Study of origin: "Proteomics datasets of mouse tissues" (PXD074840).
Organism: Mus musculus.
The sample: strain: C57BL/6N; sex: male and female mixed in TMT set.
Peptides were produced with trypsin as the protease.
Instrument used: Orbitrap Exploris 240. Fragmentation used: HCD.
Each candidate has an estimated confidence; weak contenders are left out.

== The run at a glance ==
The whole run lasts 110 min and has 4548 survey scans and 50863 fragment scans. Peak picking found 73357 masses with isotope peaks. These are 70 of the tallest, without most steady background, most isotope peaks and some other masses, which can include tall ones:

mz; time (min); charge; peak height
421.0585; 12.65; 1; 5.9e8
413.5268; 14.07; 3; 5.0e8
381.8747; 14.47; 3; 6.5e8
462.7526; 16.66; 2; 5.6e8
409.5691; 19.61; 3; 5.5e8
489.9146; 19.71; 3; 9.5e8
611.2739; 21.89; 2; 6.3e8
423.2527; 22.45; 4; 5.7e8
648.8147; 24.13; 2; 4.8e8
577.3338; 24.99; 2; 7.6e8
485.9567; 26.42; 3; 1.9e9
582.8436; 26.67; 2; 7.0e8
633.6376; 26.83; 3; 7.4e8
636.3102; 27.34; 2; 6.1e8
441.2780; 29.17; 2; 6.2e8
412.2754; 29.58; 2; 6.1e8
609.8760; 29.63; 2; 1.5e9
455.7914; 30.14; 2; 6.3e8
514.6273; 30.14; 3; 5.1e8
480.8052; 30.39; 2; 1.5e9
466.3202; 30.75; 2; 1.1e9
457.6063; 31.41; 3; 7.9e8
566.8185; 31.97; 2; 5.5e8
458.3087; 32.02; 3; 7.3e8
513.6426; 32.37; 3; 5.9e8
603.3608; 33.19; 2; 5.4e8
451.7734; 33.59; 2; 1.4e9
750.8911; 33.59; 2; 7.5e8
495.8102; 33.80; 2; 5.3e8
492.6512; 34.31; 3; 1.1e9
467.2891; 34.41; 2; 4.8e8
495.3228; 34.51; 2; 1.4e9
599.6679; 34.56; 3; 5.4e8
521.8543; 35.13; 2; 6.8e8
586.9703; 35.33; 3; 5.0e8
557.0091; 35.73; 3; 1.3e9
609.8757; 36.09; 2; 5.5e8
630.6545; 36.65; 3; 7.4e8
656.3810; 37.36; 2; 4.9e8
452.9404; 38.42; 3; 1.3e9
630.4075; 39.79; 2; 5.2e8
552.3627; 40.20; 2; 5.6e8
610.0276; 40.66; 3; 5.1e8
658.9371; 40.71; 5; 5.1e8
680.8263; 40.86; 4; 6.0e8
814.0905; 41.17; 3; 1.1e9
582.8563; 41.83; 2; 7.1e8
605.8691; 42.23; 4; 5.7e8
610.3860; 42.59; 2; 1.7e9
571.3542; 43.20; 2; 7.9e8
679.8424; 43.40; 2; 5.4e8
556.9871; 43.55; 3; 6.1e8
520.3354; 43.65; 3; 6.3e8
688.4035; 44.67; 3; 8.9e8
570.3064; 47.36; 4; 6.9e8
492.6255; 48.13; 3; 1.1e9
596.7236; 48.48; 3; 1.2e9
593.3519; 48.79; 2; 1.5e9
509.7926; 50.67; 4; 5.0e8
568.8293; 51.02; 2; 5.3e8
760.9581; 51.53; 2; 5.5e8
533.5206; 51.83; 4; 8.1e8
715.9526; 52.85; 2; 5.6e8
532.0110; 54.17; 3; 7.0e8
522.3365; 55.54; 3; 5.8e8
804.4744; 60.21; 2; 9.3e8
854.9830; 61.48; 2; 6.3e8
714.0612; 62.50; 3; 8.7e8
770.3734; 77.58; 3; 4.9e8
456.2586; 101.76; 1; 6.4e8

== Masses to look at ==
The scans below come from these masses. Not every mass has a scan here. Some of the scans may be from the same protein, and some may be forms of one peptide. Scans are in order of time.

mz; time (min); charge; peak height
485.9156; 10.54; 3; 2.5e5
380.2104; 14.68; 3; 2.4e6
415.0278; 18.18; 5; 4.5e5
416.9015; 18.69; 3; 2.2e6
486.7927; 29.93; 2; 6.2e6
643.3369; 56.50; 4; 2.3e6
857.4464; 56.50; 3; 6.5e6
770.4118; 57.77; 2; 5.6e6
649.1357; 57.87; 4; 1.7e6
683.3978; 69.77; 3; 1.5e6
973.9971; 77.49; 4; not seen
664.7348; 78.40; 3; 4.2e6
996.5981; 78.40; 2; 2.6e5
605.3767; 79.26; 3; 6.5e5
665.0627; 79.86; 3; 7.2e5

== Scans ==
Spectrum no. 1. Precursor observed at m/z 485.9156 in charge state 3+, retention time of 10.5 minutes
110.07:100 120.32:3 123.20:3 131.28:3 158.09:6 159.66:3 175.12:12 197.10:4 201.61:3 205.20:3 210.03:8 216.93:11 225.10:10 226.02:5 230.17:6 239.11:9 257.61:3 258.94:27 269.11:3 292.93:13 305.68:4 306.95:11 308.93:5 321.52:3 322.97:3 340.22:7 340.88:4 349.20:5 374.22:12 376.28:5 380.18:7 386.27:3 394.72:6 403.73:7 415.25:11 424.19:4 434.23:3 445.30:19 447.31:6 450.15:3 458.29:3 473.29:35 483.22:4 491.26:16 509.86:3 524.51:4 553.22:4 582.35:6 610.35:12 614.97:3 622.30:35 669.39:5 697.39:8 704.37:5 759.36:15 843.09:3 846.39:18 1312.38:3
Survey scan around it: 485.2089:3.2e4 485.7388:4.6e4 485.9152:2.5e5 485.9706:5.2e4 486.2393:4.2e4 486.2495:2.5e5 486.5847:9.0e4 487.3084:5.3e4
Annotated peaks: H immonium 110.07 | y5 622.30 | b3 473.29 | a3 445.30 | y7 846.39 | y4 491.26 | y6 759.36 | b4 610.35 | y1 175.12 | b2 374.22 | int(HS) 225.10 | b5 697.39 | y6^2 380.18 | whole tag 230.17 | y1-NH3 158.09 | a4 582.35 | a5 669.39 | b5^2 349.20 | y8-H2O^2 483.22 | int(HS-CO) 197.10 | b4^2 305.68 | int(HM) 269.11
Putative IDs: {"[TMT6plex]-SGVHSHMTNTR": "confident, 99%"}

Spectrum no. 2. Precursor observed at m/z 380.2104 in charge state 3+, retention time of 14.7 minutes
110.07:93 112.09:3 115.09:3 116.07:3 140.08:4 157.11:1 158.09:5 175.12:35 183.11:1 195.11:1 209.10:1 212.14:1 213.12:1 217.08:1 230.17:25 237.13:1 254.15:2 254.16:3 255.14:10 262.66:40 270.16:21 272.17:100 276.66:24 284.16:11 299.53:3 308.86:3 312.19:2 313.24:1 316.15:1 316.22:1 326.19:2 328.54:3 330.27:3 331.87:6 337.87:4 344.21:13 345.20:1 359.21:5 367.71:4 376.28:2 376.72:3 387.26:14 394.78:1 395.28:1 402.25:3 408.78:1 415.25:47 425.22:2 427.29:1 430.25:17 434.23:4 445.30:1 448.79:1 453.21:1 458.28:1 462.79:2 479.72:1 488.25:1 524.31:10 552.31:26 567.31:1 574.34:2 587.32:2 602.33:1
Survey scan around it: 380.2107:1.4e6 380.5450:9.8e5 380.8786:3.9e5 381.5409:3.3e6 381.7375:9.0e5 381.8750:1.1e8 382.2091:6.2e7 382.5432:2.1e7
Annotated peaks: y2 272.17 | H immonium 110.07 | b2 415.25 | y1 175.12 | b3 552.31 | whole tag 230.17 | b3^2 276.66 | a2 387.26 | b1 344.21 | a3 524.31 | y2-NH3 255.14 | y1-NH3 158.09 | b6^2 434.23 | b5-H2O^2 367.71 | y2-H2O 254.16 | R-NH3 immonium 112.09 | b5^2 376.72 | b6-H2O^2 425.22 | b4^2 326.19 | y5 587.32 | a1 316.22 | int(HV) 237.13 | y1-H2O 157.11 | int(HVTD) 453.21 | y4 488.25 | int(TD) 217.08 | int(VTD) 316.15 | int(AH) 209.10
Putative IDs: {"[TMT6plex]-NAHVTDPR": "confident, 99%"}

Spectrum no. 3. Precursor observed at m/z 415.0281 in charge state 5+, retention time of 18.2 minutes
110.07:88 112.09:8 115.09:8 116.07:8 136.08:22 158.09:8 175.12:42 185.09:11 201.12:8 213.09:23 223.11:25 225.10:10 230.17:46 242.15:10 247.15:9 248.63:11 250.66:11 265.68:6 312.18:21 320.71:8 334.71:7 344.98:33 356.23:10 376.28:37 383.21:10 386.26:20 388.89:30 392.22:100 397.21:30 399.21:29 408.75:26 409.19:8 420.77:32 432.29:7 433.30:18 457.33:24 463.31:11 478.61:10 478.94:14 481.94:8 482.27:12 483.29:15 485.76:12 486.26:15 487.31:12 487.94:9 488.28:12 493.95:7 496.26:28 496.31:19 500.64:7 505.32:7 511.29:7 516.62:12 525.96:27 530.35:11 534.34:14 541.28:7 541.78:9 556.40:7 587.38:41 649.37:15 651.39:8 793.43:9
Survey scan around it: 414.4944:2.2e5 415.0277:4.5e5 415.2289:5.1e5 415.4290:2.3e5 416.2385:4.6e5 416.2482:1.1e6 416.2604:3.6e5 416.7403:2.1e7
Annotated peaks: b5^2 392.22 | H immonium 110.07 | whole tag 230.17 | y1 175.12 | b8^3 388.89 | y3 399.21 | y4 496.26 | b12^3 525.96 | y2 312.18 | b2-NH3 483.29 | b11^3 13C 488.28 | b2^2 250.66 | y4^2 248.63 | b2-NH3^2 242.15 | b5-H2O^2 383.21 | b11^3 487.94 | y1-NH3 158.09 | R-NH3 immonium 112.09 | b4^2 334.71
Putative IDs: {"[TMT6plex]-RNPADPQRIPSNPSHR": "confident, 99%"}

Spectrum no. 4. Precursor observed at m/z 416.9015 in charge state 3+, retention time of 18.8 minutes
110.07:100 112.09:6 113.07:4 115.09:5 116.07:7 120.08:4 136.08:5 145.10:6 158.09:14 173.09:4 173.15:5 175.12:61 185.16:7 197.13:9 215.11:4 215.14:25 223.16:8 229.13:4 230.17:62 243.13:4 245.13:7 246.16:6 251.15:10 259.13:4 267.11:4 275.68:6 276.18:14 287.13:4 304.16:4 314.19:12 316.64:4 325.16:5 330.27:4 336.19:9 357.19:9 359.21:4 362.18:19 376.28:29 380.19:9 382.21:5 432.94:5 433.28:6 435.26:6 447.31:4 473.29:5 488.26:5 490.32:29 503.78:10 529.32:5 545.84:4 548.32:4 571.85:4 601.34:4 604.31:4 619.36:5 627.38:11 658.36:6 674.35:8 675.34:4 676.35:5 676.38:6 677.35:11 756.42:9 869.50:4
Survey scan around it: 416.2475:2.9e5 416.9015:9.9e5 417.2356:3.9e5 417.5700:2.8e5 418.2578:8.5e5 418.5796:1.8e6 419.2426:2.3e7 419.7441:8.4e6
Annotated peaks: H immonium 110.07 | whole tag 230.17 | y1 376.28 | y2 490.32 | a2 215.14 | b3-H2O 362.18 | y3^2 314.19 | y3 627.38 | int(IH) 251.15 | y6^2 503.78 | y6^3 336.19 | b3 380.19 | y4 756.42 | int(IH-CO) 223.16 | y5^2 435.26 | y2-NH3 473.29 | b5-H2O 604.31 | int(EH) 267.11 | b2 243.13 | y5 869.50
Putative IDs: {"EIHLEHNK[TMT6plex]": "confident, 99%"}

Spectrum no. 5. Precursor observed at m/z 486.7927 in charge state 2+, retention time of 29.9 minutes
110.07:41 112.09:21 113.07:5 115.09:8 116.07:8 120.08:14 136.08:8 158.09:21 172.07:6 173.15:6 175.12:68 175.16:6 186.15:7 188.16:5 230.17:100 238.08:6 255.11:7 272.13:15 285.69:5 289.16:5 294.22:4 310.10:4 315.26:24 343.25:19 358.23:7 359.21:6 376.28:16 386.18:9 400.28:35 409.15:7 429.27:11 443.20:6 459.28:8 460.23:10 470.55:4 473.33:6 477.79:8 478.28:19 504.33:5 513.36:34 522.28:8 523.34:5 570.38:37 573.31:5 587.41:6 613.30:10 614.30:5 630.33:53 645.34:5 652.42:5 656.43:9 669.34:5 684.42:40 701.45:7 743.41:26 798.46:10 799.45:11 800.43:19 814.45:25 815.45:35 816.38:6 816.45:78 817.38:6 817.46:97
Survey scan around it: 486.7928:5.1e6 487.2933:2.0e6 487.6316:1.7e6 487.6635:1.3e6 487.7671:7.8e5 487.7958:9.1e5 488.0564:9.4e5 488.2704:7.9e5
Annotated peaks: whole tag 230.17 | y1 175.12 | y6 630.33 | b5 684.42 | b4 570.38 | b2 400.28 | b3 513.36 | a1 315.26 | R-NH3 immonium 112.09 | y1-NH3 158.09 | b1 343.25 | precursor-NH3^2 478.28 | y2-NH3 272.13 | b6 798.46 | y6-NH3 613.30 | y4 460.23 | y3-NH3 386.18 | a5 656.43 | precursor-H2O^2 477.79 | y4-NH3 443.20 | y2 289.16 | y5 573.31
Putative IDs: {"[TMT6plex]-LGLGNNR": "confident, 99%"}

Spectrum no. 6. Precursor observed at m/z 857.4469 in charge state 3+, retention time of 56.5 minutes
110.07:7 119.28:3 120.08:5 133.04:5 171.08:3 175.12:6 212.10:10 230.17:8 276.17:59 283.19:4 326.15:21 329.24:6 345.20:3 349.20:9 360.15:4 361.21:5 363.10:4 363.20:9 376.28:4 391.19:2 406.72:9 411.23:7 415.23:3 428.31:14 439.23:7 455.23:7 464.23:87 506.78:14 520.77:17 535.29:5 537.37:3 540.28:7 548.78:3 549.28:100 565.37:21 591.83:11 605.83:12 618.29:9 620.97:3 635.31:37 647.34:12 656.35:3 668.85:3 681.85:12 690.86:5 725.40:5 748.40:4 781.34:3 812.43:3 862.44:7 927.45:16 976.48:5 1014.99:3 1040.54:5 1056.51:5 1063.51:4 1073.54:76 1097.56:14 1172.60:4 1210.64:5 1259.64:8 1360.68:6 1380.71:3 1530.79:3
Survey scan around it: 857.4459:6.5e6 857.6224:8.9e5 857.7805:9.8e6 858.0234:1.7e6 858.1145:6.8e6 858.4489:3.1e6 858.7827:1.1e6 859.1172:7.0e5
Annotated peaks: b8^2 549.28 | b6^2 464.23 | y9 1073.54 | y2 276.17 | y5 635.31 | b3 565.37 | int(PNN) 326.15 | b7^2 520.77 | b6 927.45 | b2 428.31 | b8 1097.56 | b10-H2O^2 647.34 | b9^2 605.83 | int(PN) 212.10 | y5-NH3 618.29 | b5^2 406.72 | b4^2 363.20 | y11 1259.64 | whole tag 230.17 | b6-H2O^2 455.23 | b8-H2O^2 540.28 | y7 862.44 | H immonium 110.07 | int(PNNI) 439.23 | b1 329.24 | y1 175.12 | y12 1360.68 | b7 1040.54 | b4 725.40 | y8 976.48 | C(cam) immonium 133.04 | y9-NH3 1056.51 | b11-H2O^2 690.86 | b9 1210.64 | F immonium 120.08 | int(C[Carbamidomethyl]SD) 363.10 | y10 1172.60 | y6 748.40 | b3^2 283.19 | int(PFD) 360.15 | b11-H2O 1380.71 | a3 537.37 | b10^2 656.35 | y14 1530.79 | b5 812.43 | y3 391.19
Putative IDs: {"[TMT6plex]-VVHC[Carbamidomethyl]SDLGLTSVPNNIPFDTR": "confident, 99%"}

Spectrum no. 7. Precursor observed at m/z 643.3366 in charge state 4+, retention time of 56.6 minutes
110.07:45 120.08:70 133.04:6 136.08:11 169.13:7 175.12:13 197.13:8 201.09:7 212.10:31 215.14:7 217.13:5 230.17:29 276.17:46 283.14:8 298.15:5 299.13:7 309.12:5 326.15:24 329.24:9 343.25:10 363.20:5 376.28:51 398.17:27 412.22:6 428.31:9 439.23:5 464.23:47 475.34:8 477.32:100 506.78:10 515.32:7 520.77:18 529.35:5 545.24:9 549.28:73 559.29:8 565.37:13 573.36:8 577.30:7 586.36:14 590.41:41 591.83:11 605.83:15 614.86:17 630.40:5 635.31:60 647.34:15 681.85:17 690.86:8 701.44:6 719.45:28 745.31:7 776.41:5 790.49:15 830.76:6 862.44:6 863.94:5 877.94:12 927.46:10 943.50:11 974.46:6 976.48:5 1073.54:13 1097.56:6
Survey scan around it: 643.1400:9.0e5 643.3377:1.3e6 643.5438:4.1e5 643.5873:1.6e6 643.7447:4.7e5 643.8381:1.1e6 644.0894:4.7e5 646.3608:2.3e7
The same neutral mass as scan 6, at another charge and at about the same time. Shared peaks include that scan's b8^2, b9^2, y1, y2, y5, y7, y8 and y9.
Annotated peaks: b8^2 549.28 | F immonium 120.08 | y5 635.31 | b6^2 464.23 | y2 276.17 | H immonium 110.07 | int(PN) 212.10 | whole tag 230.17 | int(PNN) 326.15 | b7^2 520.77 | b10-H2O^2 647.34 | b9^2 605.83 | y1 175.12 | y9 1073.54 | b3 565.37 | b6 927.46 | b2 428.31 | b1 329.24 | int(VP) 197.13 | b11-H2O^2 690.86 | int(VP-CO) 169.13 | int(LT) 215.14 | b8 1097.56 | C(cam) immonium 133.04 | y7 862.44 | b4^2 363.20 | y8 976.48 | int(PNNI) 439.23
Putative IDs: {"[TMT6plex]-VVHC[Carbamidomethyl]SDLGLTSVPNNIPFDTR": "confident, 99%"}

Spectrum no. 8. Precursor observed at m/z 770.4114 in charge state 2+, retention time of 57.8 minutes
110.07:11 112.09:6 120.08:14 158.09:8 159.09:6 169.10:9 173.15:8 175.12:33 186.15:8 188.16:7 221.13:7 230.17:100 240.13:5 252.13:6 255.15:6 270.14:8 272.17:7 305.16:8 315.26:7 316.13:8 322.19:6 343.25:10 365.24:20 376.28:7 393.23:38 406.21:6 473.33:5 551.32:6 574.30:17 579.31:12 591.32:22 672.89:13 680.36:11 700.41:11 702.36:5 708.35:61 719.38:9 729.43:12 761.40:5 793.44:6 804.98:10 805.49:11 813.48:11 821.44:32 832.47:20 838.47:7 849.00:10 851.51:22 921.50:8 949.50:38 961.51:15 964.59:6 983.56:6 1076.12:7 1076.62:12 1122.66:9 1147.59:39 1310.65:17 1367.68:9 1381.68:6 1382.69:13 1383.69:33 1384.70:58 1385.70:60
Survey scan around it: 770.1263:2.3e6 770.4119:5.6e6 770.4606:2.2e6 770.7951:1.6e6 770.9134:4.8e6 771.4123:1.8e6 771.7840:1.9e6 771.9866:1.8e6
Annotated peaks: whole tag 230.17 | b3 708.35 | y9 1147.59 | b1 393.23 | b5 949.50 | y1 175.12 | b4 821.44 | y5 591.32 | y7 832.47 | a1 365.24 | y9^2 574.30 | y8 961.51 | F immonium 120.08 | b2 579.31 | a3 680.36 | int(PA) 169.10 | y6 719.38 | y1-NH3 158.09 | int(WE) 316.13 | a5 921.50 | y2-NH3 305.16 | int(PAT) 270.14 | R-NH3 immonium 112.09 | y2 322.19 | a4 793.44 | int(PAT-H2O) 252.13 | a2 551.32 | y3-NH3 406.21 | W immonium 159.09 | y6-NH3 702.36 | precursor-H2O^2 761.40
Putative IDs: {"[TMT6plex]-YWEIQPATFR": "confident, 99%"}

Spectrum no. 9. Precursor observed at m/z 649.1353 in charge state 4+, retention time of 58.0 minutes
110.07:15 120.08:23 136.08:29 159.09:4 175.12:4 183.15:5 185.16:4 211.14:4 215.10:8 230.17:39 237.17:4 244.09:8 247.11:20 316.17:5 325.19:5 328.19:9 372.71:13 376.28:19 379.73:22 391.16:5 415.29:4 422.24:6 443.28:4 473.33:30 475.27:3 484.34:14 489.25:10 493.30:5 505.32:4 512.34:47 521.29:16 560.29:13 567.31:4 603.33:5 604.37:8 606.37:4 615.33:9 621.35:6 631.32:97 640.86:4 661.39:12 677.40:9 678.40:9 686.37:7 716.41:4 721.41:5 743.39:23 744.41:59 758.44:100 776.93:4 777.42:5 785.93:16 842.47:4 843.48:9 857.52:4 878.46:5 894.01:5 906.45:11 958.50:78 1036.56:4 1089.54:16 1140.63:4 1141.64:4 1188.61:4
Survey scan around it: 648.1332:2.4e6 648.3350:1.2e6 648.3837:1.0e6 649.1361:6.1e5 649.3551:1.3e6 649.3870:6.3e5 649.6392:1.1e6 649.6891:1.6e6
Annotated peaks: y7^2 512.34 | whole tag 230.17 | y2 473.33 | Y immonium 136.08 | y1 376.28 | b11^2 785.93 | H immonium 110.07 | b8^2 621.35 | b11-NH3^2 777.42 | b10^2 721.41 | b11-H2O^2 776.93 | y2^2 237.17 | b12^2 842.47
Putative IDs: {"[TMT6plex]-RLYLSHNQLSEIPLNLPK[TMT6plex]": "fairly confident, 90%"}

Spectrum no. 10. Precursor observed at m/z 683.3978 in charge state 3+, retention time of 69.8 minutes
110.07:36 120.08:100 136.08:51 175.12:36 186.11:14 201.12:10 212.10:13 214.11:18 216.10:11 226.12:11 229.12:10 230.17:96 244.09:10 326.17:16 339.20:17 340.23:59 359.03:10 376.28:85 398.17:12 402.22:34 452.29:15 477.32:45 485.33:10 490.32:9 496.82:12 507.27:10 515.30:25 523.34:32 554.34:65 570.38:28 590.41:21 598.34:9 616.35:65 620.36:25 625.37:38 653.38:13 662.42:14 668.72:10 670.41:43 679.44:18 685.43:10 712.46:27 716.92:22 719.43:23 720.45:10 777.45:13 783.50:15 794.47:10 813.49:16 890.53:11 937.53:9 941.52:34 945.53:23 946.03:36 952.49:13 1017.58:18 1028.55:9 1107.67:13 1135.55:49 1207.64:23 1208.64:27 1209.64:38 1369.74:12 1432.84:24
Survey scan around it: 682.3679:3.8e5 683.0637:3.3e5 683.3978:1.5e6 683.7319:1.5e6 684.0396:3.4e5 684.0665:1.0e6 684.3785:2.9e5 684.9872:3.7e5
Annotated peaks: F immonium 120.08 | whole tag 230.17 | y7^2 554.34 | b4 616.35 | y3^2 340.23 | y1 175.12 | b7 941.52 | b2 402.22 | int(DFK[TMT6plex]) 620.36 | b3 515.30 | y10 1432.84 | y10^2 716.92 | y3 679.44 | int(PLD) 326.17 | y3-NH3 662.42 | y4-NH3 777.45 | y7 1107.67 | b11 1369.74 | y5-NH3 890.53 | y4 794.47 | b13^2 937.53 | b4-H2O 598.34 | b8 1028.55
Putative IDs: {"[TMT6plex]-GDLTPLDSLIDFK[TMT6plex]R": "confident, 99%"}

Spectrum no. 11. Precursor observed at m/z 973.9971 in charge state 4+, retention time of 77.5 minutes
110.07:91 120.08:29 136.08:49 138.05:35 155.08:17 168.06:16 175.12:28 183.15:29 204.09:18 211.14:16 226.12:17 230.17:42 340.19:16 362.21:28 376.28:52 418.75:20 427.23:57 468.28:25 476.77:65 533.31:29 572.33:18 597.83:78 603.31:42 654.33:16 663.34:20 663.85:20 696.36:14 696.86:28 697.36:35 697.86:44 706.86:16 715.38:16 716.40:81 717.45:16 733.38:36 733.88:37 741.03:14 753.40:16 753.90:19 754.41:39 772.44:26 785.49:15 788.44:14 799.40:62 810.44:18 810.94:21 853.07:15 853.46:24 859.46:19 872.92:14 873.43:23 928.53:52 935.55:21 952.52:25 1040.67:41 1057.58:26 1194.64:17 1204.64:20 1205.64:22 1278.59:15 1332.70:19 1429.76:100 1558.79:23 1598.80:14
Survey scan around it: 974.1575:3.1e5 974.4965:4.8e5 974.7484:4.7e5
Annotated peaks: y13 1429.76 | H immonium 110.07 | b5 716.40 | b9^2 597.83 | b7^2 476.77 | b13^2 799.40 | b6^2 427.23 | y8 928.53 | b11-H2O^2 697.86 | b4 603.31 | whole tag 230.17 | b12-NH3^2 733.88 | b12-H2O^2 733.38 | F immonium 120.08 | b8^2 533.31 | int(PL-CO) 183.15 | y1 175.12 | y9 1057.58 | y6 772.44 | b7 952.52 | b6 853.46 | y14 1558.79 | y10 13C 1205.64 | b10^2 13C 663.85 | y10 1204.64 | b10^2 663.34 | y12 1332.70 | y4 572.33 | int(PGA) 226.12 | b9 1194.64 | int(PG) 155.08 | y13^2 715.38 | b11^2 706.86 | int(PL) 211.14 | int(PLE) 340.19
Putative IDs: {"[TMT6plex]-GMNALHVLEMSANPLENNGIEPGAFEGVTVFHIR": "confident, 99%"}

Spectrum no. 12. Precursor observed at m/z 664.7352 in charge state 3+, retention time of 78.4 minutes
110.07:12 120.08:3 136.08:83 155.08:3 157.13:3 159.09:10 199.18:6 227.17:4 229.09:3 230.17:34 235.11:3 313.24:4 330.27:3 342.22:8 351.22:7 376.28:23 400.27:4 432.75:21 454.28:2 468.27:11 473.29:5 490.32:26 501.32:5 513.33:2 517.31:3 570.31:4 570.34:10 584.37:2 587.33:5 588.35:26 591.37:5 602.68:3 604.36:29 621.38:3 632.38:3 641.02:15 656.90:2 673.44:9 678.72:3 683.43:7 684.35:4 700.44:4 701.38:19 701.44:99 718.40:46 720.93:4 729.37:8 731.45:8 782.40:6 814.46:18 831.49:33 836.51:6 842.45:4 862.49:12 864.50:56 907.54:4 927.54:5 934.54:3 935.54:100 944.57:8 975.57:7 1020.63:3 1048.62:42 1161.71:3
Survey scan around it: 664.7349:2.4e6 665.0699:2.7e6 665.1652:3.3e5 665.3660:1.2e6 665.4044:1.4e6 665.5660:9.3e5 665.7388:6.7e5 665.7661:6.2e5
Annotated peaks: b7 935.54 | b5 701.44 | Y immonium 136.08 | b6 864.50 | y4 718.40 | b8 1048.62 | whole tag 230.17 | y5 831.49 | y3 604.36 | b4 588.35 | y2 490.32 | y1 376.28 | y4-NH3 701.38 | y5-NH3 814.46 | b4-H2O 570.34 | a5 673.44 | y6 944.57 | b5-H2O 683.43 | int(LI-CO) 199.18 | a6 836.51 | y6-NH3 927.54 | b3 501.32 | y3-NH3 587.33 | y2-NH3 473.29 | int(LI) 227.17 | b2 400.27 | a7 907.54 | b9 1161.71 | a8 1020.63 | int(YA) 235.11 | int(NN) 229.09
Putative IDs: {"[TMT6plex]-GLTSLYALILNNNK[TMT6plex]": "confident, 99%"}

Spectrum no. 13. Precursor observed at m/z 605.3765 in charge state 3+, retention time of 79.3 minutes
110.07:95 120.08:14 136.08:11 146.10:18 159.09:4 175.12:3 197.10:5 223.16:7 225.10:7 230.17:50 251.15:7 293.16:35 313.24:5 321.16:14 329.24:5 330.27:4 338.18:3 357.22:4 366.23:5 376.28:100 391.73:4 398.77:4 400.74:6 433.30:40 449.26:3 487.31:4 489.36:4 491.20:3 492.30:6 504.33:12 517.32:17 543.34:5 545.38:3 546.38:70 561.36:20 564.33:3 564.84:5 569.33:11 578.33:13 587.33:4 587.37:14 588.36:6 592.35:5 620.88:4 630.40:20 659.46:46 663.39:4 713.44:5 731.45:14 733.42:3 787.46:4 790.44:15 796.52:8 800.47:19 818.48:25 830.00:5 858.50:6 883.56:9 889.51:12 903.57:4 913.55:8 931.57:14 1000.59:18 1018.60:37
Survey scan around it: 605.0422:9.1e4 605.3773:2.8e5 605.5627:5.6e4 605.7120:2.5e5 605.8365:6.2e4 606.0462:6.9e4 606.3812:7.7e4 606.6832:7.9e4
Annotated peaks: y1 376.28 | H immonium 110.07 | y3 546.38 | whole tag 230.17 | y4 659.46 | y2 433.30 | b8 1018.60 | b6 818.48 | b4 630.40 | b6-H2O 800.47 | b8-H2O 1000.59 | b3 517.32 | b5 731.45 | b7 931.57 | b9^2 578.33 | b9-H2O^2 569.33 | y6 883.56 | y5 796.52 | b7-H2O 913.55 | int(HL-CO) 223.16 | int(SH) 225.10 | int(HL) 251.15 | int(SH-CO) 197.10 | b5-H2O 713.44 | y5^2 398.77 | a7 903.57 | int(LSH) 338.18
Putative IDs: {"[TMT6plex]-SSLLTSLSHLLGK[TMT6plex]": "confident, 99%"}

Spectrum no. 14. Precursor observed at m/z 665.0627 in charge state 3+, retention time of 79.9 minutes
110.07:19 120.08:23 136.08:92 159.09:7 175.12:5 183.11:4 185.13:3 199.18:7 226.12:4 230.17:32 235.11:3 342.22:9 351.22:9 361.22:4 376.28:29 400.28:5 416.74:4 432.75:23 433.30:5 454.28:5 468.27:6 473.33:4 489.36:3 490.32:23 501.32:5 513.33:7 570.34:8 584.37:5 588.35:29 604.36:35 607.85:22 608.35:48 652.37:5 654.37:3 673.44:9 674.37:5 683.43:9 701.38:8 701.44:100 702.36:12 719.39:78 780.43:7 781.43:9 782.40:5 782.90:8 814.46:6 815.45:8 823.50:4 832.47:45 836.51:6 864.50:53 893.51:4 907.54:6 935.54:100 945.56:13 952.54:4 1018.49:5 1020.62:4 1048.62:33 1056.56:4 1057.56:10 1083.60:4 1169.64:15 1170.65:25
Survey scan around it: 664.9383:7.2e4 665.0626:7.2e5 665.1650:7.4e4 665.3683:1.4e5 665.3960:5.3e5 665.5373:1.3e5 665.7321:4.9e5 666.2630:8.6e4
Against scan 12, this peptide measures about 0.98 Da heavier. Recurring here: that scan's b4, b5, b6, b7, b8, y1, y2 and y3. Moved by the same mass: that scan's y4 to 719.39, y5 to 832.47, y6 to 945.56.
Annotated peaks: b7 935.54 | b5 701.44 | Y immonium 136.08 | y4 719.39 | b6 864.50 | y5 832.47 | y3 604.36 | b8 1048.62 | whole tag 230.17 | y1 376.28 | b4 588.35 | y2 490.32 | y6 945.56 | y4-NH3 702.36 | a5 673.44 | b5-H2O 683.43 | b4-H2O 570.34 | y4-H2O 701.38 | y5-NH3 815.45 | a6 836.51 | a7 907.54 | b3 501.32 | b2 400.28 | a3 473.33 | y5^2 416.74 | a8 1020.62 | int(AL) 185.13 | int(YA) 235.11
Putative IDs: {"[TMT6plex]-GLTSLYALILN[Deamidated]NNK[TMT6plex]": "confident, 98%"}

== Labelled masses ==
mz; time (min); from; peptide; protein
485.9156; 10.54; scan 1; [TMT6plex]-SGVHSHMTNTR; Oplah
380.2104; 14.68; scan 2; [TMT6plex]-NAHVTDPR; Ndufa6
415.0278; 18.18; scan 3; [TMT6plex]-RNPADPQRIPSNPSHR; Efemp1
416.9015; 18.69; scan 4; EIHLEHNK[TMT6plex]; Aspn
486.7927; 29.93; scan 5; [TMT6plex]-LGLGNNR; Aspn
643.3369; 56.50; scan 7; [TMT6plex]-VVHC[Carbamidomethyl]SDLGLTSVPNNIPFDTR; Aspn
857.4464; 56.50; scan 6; [TMT6plex]-VVHC[Carbamidomethyl]SDLGLTSVPNNIPFDTR; Aspn
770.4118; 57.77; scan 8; [TMT6plex]-YWEIQPATFR; Aspn
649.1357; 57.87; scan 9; [TMT6plex]-RLYLSHNQLSEIPLNLPK[TMT6plex]; Aspn
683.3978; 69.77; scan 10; [TMT6plex]-GDLTPLDSLIDFK[TMT6plex]R; Gsdma (or a close relative)
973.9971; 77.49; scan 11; [TMT6plex]-GMNALHVLEMSANPLENNGIEPGAFEGVTVFHIR; Aspn
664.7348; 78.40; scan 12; [TMT6plex]-GLTSLYALILNNNK[TMT6plex]; Aspn
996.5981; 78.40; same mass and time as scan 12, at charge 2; [TMT6plex]-GLTSLYALILNNNK[TMT6plex]; Aspn
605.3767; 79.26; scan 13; [TMT6plex]-SSLLTSLSHLLGK[TMT6plex]; Gsdma (or a close relative)
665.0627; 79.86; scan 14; [TMT6plex]-GLTSLYALILN[Deamidated]NNK[TMT6plex]; Aspn

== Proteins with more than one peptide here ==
- Scans 4, 5, 6, 7, 8, 9, 11, 12 and 14: 7 peptides of Asporin (Aspn, Q99MQ4). These scans cover residues 78-98, 117-130, 147-164, 186-219, 263-269, 286-293 and 349-358 of its 373 residues.
- Scans 10 and 13: 2 peptides of Gasdermin-A (Gsdma, Q9EST1). These scans cover residues 19-32 and 281-293 of its 446 residues. Each could also come from a close relative.